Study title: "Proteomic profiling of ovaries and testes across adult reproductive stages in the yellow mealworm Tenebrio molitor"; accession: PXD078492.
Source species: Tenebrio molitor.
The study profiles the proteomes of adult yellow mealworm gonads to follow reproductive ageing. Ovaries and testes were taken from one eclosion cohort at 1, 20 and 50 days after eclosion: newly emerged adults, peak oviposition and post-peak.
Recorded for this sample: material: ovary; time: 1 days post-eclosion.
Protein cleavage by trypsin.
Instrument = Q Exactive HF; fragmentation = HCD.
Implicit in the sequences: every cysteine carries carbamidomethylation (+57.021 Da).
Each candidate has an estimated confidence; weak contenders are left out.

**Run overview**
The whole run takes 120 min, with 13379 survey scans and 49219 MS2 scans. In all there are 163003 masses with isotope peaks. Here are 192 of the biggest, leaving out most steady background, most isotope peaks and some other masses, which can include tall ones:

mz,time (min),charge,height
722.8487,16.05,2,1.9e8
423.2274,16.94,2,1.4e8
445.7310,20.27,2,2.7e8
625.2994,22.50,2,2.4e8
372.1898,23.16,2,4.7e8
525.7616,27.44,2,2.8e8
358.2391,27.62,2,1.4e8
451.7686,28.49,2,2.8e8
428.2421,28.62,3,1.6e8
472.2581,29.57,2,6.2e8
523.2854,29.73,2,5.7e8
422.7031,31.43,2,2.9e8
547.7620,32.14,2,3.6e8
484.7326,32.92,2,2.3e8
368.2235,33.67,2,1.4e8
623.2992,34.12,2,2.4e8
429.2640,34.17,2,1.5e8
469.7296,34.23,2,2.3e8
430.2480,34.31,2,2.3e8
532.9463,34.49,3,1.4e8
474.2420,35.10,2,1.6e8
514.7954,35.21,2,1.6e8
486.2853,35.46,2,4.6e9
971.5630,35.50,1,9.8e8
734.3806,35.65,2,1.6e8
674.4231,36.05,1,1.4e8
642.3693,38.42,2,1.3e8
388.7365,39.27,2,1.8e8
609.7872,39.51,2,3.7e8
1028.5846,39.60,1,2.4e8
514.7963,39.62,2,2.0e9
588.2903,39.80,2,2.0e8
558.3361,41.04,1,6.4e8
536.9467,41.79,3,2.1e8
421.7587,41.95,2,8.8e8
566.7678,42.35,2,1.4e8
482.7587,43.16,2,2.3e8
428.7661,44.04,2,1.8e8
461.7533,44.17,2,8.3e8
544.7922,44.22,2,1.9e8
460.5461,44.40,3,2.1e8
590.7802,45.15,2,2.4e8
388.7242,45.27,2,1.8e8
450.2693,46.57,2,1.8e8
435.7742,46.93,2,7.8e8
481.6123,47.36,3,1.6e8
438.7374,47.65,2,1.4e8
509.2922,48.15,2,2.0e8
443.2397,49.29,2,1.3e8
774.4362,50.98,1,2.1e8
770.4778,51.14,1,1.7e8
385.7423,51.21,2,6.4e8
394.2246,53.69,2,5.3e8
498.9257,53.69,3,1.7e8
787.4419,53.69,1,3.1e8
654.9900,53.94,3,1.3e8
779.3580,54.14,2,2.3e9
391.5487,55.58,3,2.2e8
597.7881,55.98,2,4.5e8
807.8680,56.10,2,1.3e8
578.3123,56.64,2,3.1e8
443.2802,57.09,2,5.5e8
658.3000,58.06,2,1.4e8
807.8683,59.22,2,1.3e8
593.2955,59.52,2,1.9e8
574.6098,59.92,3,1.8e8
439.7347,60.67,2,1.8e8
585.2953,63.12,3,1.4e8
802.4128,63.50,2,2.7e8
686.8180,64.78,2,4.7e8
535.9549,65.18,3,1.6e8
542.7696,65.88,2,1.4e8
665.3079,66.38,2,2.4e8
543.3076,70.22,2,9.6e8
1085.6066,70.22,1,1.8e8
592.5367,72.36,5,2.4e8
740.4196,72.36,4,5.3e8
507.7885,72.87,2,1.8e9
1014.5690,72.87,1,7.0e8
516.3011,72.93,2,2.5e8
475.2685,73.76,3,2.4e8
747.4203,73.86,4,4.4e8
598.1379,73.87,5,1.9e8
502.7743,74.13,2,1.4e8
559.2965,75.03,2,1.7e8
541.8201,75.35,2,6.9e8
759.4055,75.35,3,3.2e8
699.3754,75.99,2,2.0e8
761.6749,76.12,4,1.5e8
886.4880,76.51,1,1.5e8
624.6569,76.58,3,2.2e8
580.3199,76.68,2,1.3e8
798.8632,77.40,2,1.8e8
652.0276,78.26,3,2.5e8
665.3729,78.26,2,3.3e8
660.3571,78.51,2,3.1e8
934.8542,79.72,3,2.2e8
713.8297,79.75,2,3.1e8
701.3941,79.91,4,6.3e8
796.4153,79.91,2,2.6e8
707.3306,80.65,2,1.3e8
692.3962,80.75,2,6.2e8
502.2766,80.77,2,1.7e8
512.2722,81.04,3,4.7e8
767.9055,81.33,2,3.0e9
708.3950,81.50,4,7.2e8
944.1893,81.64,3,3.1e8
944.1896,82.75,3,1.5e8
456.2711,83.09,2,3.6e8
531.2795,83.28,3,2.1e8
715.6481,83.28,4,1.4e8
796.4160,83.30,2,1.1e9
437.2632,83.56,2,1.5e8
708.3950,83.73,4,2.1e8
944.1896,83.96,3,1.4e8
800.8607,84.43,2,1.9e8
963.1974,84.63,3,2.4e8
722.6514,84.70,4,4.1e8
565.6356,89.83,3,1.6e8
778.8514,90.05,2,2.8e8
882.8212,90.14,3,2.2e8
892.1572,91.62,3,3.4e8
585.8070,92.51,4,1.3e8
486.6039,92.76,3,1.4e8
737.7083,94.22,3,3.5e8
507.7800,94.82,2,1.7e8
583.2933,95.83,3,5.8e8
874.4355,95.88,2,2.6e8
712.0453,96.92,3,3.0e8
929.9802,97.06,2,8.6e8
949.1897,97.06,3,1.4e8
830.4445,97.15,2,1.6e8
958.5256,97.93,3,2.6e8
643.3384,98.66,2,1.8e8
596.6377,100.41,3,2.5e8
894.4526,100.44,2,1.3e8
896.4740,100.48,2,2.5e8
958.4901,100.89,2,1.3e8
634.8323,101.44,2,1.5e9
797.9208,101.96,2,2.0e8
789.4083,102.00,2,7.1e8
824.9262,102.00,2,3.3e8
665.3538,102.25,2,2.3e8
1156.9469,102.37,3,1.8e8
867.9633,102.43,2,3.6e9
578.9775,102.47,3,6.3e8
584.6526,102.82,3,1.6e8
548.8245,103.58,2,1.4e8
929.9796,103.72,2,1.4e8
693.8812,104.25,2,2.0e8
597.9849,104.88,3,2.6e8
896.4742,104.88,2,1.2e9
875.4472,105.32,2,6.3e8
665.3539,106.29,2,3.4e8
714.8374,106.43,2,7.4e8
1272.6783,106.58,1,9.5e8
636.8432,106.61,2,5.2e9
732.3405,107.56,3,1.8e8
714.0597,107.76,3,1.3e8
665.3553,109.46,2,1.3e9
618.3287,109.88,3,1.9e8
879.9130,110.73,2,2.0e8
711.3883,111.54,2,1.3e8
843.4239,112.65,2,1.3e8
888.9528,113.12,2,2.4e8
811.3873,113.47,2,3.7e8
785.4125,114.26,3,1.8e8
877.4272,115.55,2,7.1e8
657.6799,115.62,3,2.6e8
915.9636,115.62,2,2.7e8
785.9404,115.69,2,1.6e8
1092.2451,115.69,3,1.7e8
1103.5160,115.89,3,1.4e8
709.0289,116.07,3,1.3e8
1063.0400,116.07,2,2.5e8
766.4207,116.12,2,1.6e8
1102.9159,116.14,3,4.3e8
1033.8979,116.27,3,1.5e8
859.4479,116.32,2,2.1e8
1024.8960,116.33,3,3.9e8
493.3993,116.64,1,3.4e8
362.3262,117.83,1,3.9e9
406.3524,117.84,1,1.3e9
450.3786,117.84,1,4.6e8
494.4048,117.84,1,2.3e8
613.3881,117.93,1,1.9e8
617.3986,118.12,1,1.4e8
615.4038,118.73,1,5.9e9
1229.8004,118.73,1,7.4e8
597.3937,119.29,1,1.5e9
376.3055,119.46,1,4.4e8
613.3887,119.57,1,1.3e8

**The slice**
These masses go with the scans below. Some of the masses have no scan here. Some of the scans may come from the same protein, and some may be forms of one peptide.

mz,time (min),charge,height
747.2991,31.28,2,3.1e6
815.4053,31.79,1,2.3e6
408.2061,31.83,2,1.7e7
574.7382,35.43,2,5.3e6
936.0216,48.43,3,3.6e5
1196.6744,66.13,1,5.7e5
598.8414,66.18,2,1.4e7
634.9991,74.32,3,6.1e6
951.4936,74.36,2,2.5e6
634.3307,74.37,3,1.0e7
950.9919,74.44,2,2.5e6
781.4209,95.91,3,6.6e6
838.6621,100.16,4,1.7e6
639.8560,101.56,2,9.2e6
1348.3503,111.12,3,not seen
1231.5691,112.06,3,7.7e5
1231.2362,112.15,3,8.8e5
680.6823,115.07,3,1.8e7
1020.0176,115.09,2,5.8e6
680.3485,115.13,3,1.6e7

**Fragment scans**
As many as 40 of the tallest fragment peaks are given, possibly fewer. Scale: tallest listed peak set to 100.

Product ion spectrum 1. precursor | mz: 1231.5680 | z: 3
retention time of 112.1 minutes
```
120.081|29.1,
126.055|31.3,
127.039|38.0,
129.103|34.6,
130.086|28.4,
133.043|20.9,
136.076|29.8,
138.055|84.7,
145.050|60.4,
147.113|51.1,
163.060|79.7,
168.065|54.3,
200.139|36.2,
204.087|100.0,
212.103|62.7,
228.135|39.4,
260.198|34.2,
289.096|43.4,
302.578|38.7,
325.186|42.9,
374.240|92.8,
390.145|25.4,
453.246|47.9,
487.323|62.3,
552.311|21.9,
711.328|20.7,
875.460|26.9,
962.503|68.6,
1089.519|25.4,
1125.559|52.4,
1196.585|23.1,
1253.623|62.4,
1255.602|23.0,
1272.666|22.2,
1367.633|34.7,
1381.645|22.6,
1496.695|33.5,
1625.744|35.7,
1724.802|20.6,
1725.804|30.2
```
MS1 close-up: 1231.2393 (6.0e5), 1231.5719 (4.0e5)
Annotation:
y1 +K	147.113
y2 +I	260.198
y3 +N	374.240
y4 +I	487.323
y7 +CEV	875.460
y8 +S	962.503
y9 +Y	1125.559
y10 +A	1196.585
y11 +G	1253.623
y13 +DQ	1496.695
y14 +E	1625.744
y15 +V	1724.802
y19 2+	1089.519
b2 +CQ	289.096
b3 +T	390.145
y1-H2O	129.103
y1-NH3	130.086
a1	133.043
internal QV-CO	200.139
internal QV	228.135
Imm-F	120.081
Imm-Y	136.076
y15 M+1	1725.804
Candidate: CQTSSVNGFGTLTCPN(deam)IQVEDQGAYSCEVINIK selected as M+2
How sure: tentative, 50%
Competing matches: CQTSSVN(deam)GFGTLTCPNIQVEDQGAYSCEVINIK selected as M+2 - speculative, 25%; CQTSSVNGFGTLTCPNIQVEDQGAYSCEVINIK selected as M+3 - speculative, 10%; CQTSSVNGFGTLTCPNIQ(deam)VEDQGAYSCEVINIK selected as M+2 - speculative, 10%
The 1 Da shift has two readings: isotope or deamidation.
Source protein: Basement membrane-specific heparan sulfate proteoglycan core protein (GEV33_012193, A0A8J6HA11)

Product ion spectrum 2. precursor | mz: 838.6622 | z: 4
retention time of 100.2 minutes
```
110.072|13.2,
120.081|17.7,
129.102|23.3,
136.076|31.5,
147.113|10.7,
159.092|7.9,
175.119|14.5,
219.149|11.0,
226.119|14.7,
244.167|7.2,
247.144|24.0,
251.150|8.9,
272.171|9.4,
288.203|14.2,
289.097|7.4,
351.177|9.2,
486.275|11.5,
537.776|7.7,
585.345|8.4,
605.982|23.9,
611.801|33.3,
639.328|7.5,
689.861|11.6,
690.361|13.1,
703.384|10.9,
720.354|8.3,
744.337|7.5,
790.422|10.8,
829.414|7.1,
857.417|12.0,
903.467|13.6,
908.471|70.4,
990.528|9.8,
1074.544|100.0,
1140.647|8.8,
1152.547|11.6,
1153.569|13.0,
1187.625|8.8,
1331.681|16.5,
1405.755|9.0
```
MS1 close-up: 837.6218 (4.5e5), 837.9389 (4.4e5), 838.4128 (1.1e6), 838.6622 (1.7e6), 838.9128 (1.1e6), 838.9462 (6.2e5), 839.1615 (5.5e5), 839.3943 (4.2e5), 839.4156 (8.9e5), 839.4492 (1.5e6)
Annotation:
y1 +R	175.119
y13	1405.755
y13 2+	703.384
y17 2+	908.471
y17 3+	605.982
b7	744.337
b8 +I	857.417
internal PGA	226.119
Imm-H	110.072
Imm-Y	136.076
Candidate: VEHGGTYICQAVGYPPDTPGAQVSVHLQVDR selected as M+1
How sure: tentative, 60%
Competing matches: something unlisted - tentative, 40%
Source protein: Basement membrane-specific heparan sulfate proteoglycan core protein (GEV33_012193, A0A8J6HA11), if the peptide is right

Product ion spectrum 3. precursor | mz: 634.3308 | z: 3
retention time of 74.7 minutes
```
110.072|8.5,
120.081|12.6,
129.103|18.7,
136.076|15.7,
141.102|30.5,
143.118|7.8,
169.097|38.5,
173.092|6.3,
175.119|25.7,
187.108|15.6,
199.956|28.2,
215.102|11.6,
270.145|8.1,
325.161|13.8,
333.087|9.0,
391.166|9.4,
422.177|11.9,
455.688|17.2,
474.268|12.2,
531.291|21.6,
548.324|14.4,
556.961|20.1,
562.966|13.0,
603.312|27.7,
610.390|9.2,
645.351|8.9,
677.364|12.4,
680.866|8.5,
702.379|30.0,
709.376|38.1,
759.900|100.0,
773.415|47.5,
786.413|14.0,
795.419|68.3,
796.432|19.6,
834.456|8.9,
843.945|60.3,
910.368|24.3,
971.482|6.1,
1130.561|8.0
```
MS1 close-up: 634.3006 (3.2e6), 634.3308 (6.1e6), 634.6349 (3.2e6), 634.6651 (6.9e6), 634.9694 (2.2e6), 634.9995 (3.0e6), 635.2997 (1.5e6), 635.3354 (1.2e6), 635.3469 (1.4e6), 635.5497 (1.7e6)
Annotation:
y1 +R	175.119
y4 +PIY	548.324
y5 +E	677.364
y8 2+ +IRD	531.291
y10 2+ +VE	645.351
y11 2+ +A	680.866
y12 2+ +G	709.376
y13 2+ +T	759.900
y14 2+ +A	795.419
y15 2+ +P	843.945
y15 3+	562.966
b2 +VD	215.102
y14-H2O 2+	786.413
a2	187.108
internal PA-CO	141.102
internal PA	169.097
internal AT	173.092
internal PAT	270.145
Imm-Y	136.076
Candidate: VDPATGAVEIRDEPIYR
How sure: firm, 99%
Competing matches: none
Source protein: Basement membrane-specific heparan sulfate proteoglycan core protein (GEV33_012193, A0A8J6HA11)

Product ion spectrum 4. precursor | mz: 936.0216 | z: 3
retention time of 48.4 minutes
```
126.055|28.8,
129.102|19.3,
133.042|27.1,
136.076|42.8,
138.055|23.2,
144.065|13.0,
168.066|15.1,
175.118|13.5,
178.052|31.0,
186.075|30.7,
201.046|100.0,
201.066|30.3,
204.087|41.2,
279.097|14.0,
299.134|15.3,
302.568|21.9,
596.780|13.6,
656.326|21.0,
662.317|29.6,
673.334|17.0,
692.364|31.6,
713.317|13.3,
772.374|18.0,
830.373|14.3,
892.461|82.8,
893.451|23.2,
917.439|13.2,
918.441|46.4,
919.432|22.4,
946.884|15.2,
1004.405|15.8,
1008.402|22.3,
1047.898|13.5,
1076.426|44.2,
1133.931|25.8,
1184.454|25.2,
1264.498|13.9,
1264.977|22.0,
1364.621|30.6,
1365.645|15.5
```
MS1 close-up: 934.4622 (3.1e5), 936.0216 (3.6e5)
Annotation:
y1 +R	175.118
y5	662.317
y8 +GCE	1008.402
y15 2+	946.884
y16 2+ +D	1004.405
y17 2+ +S	1047.898
y18 2+ +G	1076.426
y19 2+ +D	1133.931
y20 2+ +T	1184.454
y21 2+ +C	1264.498
b2 +YD	279.097
Imm-C(cam)	133.042
Imm-Y	136.076
Candidate: YDCTDGSDENRCNPNGCEPNEFR
How sure: good, 90%
Competing matches: none
Source protein: Basement membrane-specific heparan sulfate proteoglycan core protein (GEV33_012193, A0A8J6HA11)

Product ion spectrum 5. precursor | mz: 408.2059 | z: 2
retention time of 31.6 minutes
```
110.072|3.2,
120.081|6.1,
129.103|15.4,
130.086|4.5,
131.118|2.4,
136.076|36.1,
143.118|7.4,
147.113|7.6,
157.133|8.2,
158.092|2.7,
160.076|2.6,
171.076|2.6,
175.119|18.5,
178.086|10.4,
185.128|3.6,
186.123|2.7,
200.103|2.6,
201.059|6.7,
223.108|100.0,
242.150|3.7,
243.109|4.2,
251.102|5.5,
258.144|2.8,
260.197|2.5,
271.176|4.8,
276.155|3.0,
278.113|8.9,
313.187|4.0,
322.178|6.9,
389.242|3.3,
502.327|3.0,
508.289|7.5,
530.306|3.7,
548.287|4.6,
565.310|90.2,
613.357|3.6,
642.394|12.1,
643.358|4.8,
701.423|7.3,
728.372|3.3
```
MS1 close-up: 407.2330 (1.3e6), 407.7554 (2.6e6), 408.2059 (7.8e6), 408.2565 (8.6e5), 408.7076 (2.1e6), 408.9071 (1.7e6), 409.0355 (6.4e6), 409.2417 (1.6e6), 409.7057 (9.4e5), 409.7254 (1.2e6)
Annotation:
y1 +R	175.119
y4 +GYL	508.289
y5 +G	565.310
y6 +Y	728.372
b2 +SY	251.102
y1-NH3	158.092
y2-NH3	271.176
y5-NH3	548.287
a2	223.108
internal YGG	278.113
Imm-Y	136.076
Candidate: SYGGYLR
How sure: firm, 98%
Competing matches: none
Source protein: Basement membrane-specific heparan sulfate proteoglycan core protein (GEV33_012193, A0A8J6HA11)

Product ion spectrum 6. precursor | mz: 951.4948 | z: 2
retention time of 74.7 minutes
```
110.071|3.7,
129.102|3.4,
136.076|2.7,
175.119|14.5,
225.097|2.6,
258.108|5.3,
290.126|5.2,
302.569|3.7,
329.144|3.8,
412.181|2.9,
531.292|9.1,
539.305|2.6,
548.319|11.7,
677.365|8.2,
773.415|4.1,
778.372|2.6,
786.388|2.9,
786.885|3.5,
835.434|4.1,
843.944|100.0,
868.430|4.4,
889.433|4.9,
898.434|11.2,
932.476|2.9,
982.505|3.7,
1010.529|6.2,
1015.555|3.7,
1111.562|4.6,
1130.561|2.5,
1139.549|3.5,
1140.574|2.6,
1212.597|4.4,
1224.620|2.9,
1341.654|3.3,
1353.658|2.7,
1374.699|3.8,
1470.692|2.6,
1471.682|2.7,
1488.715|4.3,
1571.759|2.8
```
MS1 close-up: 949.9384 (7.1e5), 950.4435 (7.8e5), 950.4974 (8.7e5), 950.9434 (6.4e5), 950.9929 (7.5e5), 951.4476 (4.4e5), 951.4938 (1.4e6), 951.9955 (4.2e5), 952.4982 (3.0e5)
Annotation:
y1 +R	175.119
y4 +PIY	548.319
y5 +E	677.365
y8 2+ +IRD	531.292
y15 2+	843.944
b12	1224.620
b13 +E	1353.658
y15-NH3 2+	835.434
Imm-Y	136.076
Candidate: VDPATGAVEIRDEPIYR selected as M+1
How sure: good, 90%
Competing matches: none
Source protein: Basement membrane-specific heparan sulfate proteoglycan core protein (GEV33_012193, A0A8J6HA11)

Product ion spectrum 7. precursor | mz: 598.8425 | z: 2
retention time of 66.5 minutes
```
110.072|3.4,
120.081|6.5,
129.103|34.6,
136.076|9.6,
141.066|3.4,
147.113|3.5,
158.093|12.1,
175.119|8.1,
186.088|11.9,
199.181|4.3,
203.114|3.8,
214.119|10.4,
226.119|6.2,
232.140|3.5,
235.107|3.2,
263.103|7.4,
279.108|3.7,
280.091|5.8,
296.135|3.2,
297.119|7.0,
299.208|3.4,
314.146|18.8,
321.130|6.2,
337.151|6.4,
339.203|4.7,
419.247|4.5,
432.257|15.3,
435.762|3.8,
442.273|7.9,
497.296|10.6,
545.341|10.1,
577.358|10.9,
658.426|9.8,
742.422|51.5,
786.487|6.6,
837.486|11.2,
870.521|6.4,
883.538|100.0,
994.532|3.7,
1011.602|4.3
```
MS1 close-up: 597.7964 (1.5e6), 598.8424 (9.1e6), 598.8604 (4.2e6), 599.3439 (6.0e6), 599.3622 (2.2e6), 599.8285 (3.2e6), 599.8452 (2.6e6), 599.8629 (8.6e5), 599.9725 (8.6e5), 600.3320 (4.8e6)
Annotation:
y1 +R	175.119
y2 +G	232.140
y4 +SL	432.257
y5 +I	545.341
y6 +L	658.426
y7 +Q	786.487
y8 +P	883.538
y8 2+	442.273
y9 +Q	1011.602
b2 +NA	186.088
b3 +Q	314.146
y9-H2O 2+	497.296
b3-H2O	296.135
b3-NH3	297.119
a2	158.093
internal QP	226.119
internal PQL	339.203
Candidate: NAQPQLISLGR
How sure: firm, 99%
Competing matches: none
Source protein: Basement membrane-specific heparan sulfate proteoglycan core protein (GEV33_012193, A0A8J6HA11)

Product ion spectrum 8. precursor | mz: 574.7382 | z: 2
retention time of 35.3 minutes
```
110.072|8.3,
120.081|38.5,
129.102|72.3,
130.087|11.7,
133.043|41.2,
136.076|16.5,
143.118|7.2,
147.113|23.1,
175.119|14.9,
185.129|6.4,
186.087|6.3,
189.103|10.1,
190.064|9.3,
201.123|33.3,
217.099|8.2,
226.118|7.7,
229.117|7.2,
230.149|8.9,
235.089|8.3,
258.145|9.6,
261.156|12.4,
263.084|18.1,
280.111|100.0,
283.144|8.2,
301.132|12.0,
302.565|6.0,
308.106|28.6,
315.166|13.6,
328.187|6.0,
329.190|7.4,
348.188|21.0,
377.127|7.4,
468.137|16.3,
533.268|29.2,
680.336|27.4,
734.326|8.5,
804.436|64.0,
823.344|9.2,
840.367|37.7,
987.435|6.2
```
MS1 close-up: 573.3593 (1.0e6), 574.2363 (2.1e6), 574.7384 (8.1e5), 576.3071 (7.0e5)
Annotation:
y1 +K	147.113
y2 +N	261.156
y3 +S	348.188
y5 +GQ	533.268
y6 +F	680.336
y7 +C	840.367
y8 +F	987.435
b2 +CF	308.106
b3 +C	468.137
y1-H2O	129.102
y1-NH3	130.087
y7-NH3	823.344
a1	133.043
a2	280.111
internal GQ	186.087
Imm-F	120.081
Candidate: CFCFGQSNK selected as M+1
How sure: firm, 99%
Competing matches: none
Source protein: Basement membrane-specific heparan sulfate proteoglycan core protein (GEV33_012193, A0A8J6HA11)

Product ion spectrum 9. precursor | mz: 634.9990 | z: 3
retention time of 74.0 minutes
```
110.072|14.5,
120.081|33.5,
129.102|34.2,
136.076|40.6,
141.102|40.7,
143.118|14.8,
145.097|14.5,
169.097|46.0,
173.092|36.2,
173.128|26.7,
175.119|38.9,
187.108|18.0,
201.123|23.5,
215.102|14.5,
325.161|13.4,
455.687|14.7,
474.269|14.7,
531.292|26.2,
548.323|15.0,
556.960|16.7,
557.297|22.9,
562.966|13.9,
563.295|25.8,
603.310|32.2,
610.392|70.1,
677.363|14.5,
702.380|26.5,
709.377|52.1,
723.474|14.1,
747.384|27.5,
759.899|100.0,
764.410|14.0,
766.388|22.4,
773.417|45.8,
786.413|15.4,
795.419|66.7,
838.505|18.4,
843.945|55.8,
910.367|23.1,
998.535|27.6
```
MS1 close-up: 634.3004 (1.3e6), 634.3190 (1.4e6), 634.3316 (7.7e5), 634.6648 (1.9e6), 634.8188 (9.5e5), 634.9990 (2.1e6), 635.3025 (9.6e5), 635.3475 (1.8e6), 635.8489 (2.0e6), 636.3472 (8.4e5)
Annotation:
y1 +R	175.119
y4 +PIY	548.323
y5 +E	677.363
y8 2+ +IRD	531.292
y12 2+	709.377
y13 2+ +T	759.899
y14 2+ +A	795.419
y15 2+ +P	843.945
y15 3+	562.966
b2 +VD	215.102
y14-H2O 2+	786.413
a2	187.108
Imm-Y	136.076
y15 3+ M+1	563.295
Candidate: VDPATGAVEIRDEPIYR selected as M+2
How sure: firm, 99%
Competing matches: none
Source protein: Basement membrane-specific heparan sulfate proteoglycan core protein (GEV33_012193, A0A8J6HA11)

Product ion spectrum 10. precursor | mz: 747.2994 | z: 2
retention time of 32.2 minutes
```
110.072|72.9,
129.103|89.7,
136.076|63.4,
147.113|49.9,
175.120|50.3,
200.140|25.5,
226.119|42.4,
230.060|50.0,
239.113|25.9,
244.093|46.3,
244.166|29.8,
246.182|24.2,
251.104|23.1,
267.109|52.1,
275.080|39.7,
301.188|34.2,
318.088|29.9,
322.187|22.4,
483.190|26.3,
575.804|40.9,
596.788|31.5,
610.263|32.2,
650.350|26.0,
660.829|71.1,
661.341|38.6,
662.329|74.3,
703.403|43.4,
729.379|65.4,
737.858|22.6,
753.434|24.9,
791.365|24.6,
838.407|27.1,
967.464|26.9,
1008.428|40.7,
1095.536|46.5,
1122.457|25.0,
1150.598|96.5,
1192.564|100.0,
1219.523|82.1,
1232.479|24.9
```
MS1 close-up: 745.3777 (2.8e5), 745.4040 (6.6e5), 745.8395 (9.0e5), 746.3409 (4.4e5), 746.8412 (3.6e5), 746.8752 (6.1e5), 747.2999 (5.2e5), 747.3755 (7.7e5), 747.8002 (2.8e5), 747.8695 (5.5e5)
Annotation:
y1 +R	175.120
y2 +F	322.187
y5 +PNE	662.329
y6 +E	791.365
y8 +GC	1008.428
y9 +N	1122.457
y10 +P	1219.523
y10 2+	610.263
b2 +CN	275.080
Candidate: CNPNGCEPNEFR
How sure: firm, 99%
Competing matches: none
Source protein: Basement membrane-specific heparan sulfate proteoglycan core protein (GEV33_012193, A0A8J6HA11)

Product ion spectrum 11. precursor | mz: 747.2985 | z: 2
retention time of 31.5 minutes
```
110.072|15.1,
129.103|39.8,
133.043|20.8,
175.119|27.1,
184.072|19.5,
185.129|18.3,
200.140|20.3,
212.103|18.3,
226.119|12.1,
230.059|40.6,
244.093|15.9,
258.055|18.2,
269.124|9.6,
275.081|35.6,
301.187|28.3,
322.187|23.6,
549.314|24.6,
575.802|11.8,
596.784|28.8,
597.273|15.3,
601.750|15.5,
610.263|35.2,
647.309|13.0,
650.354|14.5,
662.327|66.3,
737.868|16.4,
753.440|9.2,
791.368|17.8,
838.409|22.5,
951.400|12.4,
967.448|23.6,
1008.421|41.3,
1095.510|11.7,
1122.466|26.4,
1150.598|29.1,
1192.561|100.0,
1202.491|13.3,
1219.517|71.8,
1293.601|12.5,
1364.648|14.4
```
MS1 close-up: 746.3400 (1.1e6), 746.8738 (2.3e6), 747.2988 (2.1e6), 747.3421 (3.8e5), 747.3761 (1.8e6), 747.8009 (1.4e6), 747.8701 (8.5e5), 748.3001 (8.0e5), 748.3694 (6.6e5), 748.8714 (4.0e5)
The same precursor as scan 10. Shared peaks include scan 10's y1, y2, y5, y6, y8, y9, y10 and y10 2+.
Annotation:
y1 +R	175.119
y2 +F	322.187
y5 +PNE	662.327
y6 +E	791.368
y7 +C	951.400
y8 +G	1008.421
y9 +N	1122.466
y10 +P	1219.517
y10 2+	610.263
b2 +CN	275.081
y10-NH3	1202.491
y10-NH3 2+	601.750
b2-NH3	258.055
a1	133.043
internal NP	212.103
internal NE	244.093
internal PNG	269.124
Candidate: CNPNGCEPNEFR
How sure: firm, 99%
Competing matches: none
Source protein: Basement membrane-specific heparan sulfate proteoglycan core protein (GEV33_012193, A0A8J6HA11)
Looks chimeric with: KATPQESSDNFLR (2+, m/z 746.87): b2 200.140, b3 301.187, y4 549.314, y7 838.409, y8 967.448, y9 1095.510, y10 1192.561, y11 1293.601, y12 1364.648

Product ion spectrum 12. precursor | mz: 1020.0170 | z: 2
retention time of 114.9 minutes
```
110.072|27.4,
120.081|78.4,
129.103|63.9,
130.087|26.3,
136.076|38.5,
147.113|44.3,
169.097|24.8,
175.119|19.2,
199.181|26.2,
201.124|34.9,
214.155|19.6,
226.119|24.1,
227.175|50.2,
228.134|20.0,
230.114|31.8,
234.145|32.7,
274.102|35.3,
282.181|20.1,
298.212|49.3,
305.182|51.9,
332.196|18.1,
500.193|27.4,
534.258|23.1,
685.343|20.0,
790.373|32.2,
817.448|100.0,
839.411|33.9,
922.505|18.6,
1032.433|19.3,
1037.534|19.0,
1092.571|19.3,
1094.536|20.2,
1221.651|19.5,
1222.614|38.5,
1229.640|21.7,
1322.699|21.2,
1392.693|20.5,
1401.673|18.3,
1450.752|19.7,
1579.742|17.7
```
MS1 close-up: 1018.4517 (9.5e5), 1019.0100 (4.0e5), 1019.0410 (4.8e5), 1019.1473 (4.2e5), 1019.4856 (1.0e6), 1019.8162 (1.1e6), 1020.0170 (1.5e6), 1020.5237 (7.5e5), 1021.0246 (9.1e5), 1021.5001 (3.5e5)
Annotation:
y1 +K	147.113
y7	817.448
y9 +FQ	1092.571
y10 +H	1229.640
y11 +Y	1392.693
b3 +SAD	274.102
b5 +LF	534.258
b9	1094.536
y1-H2O	129.103
y1-NH3	130.087
Imm-H	110.072
Imm-F	120.081
Imm-Y	136.076
Candidate: SADLFIYHFQPPFDTLK
How sure: firm, 99%
Competing matches: none
Source protein: Basement membrane-specific heparan sulfate proteoglycan core protein (GEV33_012193, A0A8J6HA11)

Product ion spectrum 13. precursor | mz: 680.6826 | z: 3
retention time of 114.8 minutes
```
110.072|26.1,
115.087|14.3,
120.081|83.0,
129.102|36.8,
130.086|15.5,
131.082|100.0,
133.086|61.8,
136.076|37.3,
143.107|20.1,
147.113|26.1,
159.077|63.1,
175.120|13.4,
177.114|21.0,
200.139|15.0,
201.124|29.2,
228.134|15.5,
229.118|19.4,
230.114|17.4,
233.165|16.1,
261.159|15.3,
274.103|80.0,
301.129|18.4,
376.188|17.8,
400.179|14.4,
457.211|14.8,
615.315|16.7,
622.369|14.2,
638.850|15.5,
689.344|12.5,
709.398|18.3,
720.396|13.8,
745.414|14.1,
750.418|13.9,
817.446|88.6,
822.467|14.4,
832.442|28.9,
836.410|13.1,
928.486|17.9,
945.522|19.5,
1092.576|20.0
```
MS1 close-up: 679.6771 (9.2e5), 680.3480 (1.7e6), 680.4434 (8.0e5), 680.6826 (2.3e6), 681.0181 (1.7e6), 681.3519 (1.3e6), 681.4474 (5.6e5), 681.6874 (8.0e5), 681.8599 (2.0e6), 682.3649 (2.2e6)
Annotation:
y1 +K	147.113
y6	720.396
y7 +P	817.446
y9 +FQ	1092.576
y10 2+ +H	615.315
b2 +SA	159.077
b3 +D	274.103
y1-H2O	129.102
y1-NH3	130.086
y8-NH3	928.486
a2	131.082
internal DL-CO	201.124
internal DL	229.118
internal LF-CO	233.165
internal LF	261.159
internal YH	301.129
internal DLF	376.188
internal PPFD	457.211
Imm-H	110.072
Imm-F	120.081
Imm-Y	136.076
Candidate: SADLFIYHFQPPFDTLK selected as M+1
How sure: firm, 99%
Competing matches: none
Source protein: Basement membrane-specific heparan sulfate proteoglycan core protein (GEV33_012193, A0A8J6HA11)

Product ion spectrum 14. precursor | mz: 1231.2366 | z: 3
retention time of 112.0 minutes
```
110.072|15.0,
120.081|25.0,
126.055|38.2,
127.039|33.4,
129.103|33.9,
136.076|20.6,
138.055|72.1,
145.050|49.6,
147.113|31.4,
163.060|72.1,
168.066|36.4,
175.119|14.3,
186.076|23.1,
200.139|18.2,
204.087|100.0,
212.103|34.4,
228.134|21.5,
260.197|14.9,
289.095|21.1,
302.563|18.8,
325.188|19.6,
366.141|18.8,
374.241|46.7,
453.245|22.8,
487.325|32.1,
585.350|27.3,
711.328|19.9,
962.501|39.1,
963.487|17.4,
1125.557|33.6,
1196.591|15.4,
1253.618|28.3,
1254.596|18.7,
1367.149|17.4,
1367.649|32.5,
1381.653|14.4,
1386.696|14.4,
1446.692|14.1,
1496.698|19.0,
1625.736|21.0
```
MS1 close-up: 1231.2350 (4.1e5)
Annotation:
y1 +K	147.113
y2 +I	260.197
y3 +N	374.241
y4 +I	487.325
y8	962.501
y9 +Y	1125.557
y10 +A	1196.591
y11 +G	1253.618
y12 +Q	1381.653
y13 +D	1496.698
y14 +E	1625.736
b2 +CQ	289.095
y1-H2O	129.103
internal PNI	325.188
internal PNIQ	453.245
Imm-F	120.081
Imm-Y	136.076
Candidate: CQTSSVNGFGTLTCPNIQVEDQGAYSCEVINIK selected as M+2
How sure: fair, 80%
Competing matches: CQTSSVN(deam)GFGTLTCPNIQVEDQGAYSCEVINIK selected as M+1 - speculative, 5%
The 1 Da shift has two readings: isotope or deamidation.
Source protein: Basement membrane-specific heparan sulfate proteoglycan core protein (GEV33_012193, A0A8J6HA11)

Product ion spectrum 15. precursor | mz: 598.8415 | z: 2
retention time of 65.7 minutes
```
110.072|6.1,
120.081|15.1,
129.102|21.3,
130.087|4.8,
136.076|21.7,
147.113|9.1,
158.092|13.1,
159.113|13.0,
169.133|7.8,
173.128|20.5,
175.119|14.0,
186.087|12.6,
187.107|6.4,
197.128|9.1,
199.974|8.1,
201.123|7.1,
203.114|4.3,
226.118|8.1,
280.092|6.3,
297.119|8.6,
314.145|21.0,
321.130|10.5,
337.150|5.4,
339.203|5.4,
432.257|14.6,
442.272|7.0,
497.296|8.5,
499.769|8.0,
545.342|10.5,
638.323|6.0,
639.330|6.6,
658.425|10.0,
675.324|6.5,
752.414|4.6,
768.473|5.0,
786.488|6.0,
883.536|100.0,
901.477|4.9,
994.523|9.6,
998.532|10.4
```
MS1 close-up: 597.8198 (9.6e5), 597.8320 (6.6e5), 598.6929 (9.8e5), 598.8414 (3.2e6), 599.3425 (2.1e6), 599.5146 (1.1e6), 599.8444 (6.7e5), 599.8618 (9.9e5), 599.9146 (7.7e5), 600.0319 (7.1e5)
The same precursor as scan 7. Recurring here: scan 7's b3, y1, y4, y5, y6, y7, y8 and y8 2+.
Annotation:
y1 +R	175.119
y4 +SLG	432.257
y5 +I	545.342
y6 +L	658.425
y7 +Q	786.488
y8 +P	883.536
y8 2+	442.272
b2 +NA	186.087
b3 +Q	314.145
y7-H2O	768.473
y9-H2O 2+	497.296
b3-NH3	297.119
a2	158.092
internal IS-CO	173.128
internal IS	201.123
internal QP	226.118
internal PQL	339.203
Candidate: NAQPQLISLGR
How sure: firm, 99%
Competing matches: none
Source protein: Basement membrane-specific heparan sulfate proteoglycan core protein (GEV33_012193, A0A8J6HA11)

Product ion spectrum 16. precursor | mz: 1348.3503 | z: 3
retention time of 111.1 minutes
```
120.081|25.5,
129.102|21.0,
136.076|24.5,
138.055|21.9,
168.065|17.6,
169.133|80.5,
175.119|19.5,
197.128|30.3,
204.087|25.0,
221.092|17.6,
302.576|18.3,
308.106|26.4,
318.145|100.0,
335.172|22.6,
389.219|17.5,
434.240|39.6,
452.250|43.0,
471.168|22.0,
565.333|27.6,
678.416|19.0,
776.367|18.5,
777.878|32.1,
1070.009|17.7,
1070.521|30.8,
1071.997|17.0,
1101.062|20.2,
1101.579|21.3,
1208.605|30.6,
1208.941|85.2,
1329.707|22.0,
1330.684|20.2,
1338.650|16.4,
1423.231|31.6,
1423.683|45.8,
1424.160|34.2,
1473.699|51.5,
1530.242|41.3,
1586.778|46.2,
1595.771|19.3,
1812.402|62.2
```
Annotation:
y1 +R	175.119
y6	776.367
y13 2+	777.878
y26 2+	1473.699
y27 2+ +L	1530.242
y28 2+ +I	1586.778
y33 2+	1812.402
b2 +GY	221.092
b3 +P	318.145
internal PGPTV	452.250
internal PGPTVI	565.333
Imm-Y	136.076
Candidate: GYPVPGPTVILTGNGYTLLSQQTQPPQANRDENMQVR selected as M+3
How sure: good, 90%
Competing matches: none
Source protein: Basement membrane-specific heparan sulfate proteoglycan core protein (GEV33_012193, A0A8J6HA11)

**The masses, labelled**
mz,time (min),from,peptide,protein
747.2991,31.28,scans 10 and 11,CNPNGCEPNEFR,Basement membrane-specific heparan sulfate proteoglycan core protein (A0A8J6HA11)
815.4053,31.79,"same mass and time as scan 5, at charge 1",SYGGYLR,Basement membrane-specific heparan sulfate proteoglycan core protein (A0A8J6HA11)
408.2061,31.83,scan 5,SYGGYLR,Basement membrane-specific heparan sulfate proteoglycan core protein (A0A8J6HA11)
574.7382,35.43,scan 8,CFCFGQSNK selected as M+1,Basement membrane-specific heparan sulfate proteoglycan core protein (A0A8J6HA11)
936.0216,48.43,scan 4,YDCTDGSDENRCNPNGCEPNEFR,Basement membrane-specific heparan sulfate proteoglycan core protein (A0A8J6HA11)
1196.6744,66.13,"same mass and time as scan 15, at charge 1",NAQPQLISLGR,Basement membrane-specific heparan sulfate proteoglycan core protein (A0A8J6HA11)
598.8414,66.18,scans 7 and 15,NAQPQLISLGR,Basement membrane-specific heparan sulfate proteoglycan core protein (A0A8J6HA11)
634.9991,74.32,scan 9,VDPATGAVEIRDEPIYR selected as M+2,Basement membrane-specific heparan sulfate proteoglycan core protein (A0A8J6HA11)
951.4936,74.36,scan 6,VDPATGAVEIRDEPIYR selected as M+1,Basement membrane-specific heparan sulfate proteoglycan core protein (A0A8J6HA11)
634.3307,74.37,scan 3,VDPATGAVEIRDEPIYR,Basement membrane-specific heparan sulfate proteoglycan core protein (A0A8J6HA11)
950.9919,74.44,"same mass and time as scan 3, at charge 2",VDPATGAVEIRDEPIYR,Basement membrane-specific heparan sulfate proteoglycan core protein (A0A8J6HA11)
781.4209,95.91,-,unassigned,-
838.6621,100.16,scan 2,VEHGGTYICQAVGYPPDTPGAQVSVHLQVDR selected as M+1 (uncertain),"Basement membrane-specific heparan sulfate proteoglycan core protein (A0A8J6HA11), if the peptide is right"
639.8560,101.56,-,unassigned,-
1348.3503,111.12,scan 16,GYPVPGPTVILTGNGYTLLSQQTQPPQANRDENMQVR selected as M+3,Basement membrane-specific heparan sulfate proteoglycan core protein (A0A8J6HA11)
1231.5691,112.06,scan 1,CQTSSVNGFGTLTCPN(deam)IQVEDQGAYSCEVINIK selected as M+2 (uncertain),Basement membrane-specific heparan sulfate proteoglycan core protein (A0A8J6HA11)
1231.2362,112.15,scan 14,CQTSSVNGFGTLTCPNIQVEDQGAYSCEVINIK selected as M+2 (uncertain),Basement membrane-specific heparan sulfate proteoglycan core protein (A0A8J6HA11)
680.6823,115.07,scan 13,SADLFIYHFQPPFDTLK selected as M+1,Basement membrane-specific heparan sulfate proteoglycan core protein (A0A8J6HA11)
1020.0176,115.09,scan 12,SADLFIYHFQPPFDTLK,Basement membrane-specific heparan sulfate proteoglycan core protein (A0A8J6HA11)
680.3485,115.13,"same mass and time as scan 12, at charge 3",SADLFIYHFQPPFDTLK,Basement membrane-specific heparan sulfate proteoglycan core protein (A0A8J6HA11)

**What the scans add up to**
- Scans 1, 3, 4, 5, 6, 7, 8, 9, 10, 11, 12, 13, 14, 15 and 16: 9 peptides of Basement membrane-specific heparan sulfate proteoglycan core protein (GEV33_012193, A0A8J6HA11). These scans cover residues 733-755, 875-907, 944-952, 955-971, 977-1004, 1039-1045 and 1054-1090 of its 4231 residues. Scan 2 may belong here too.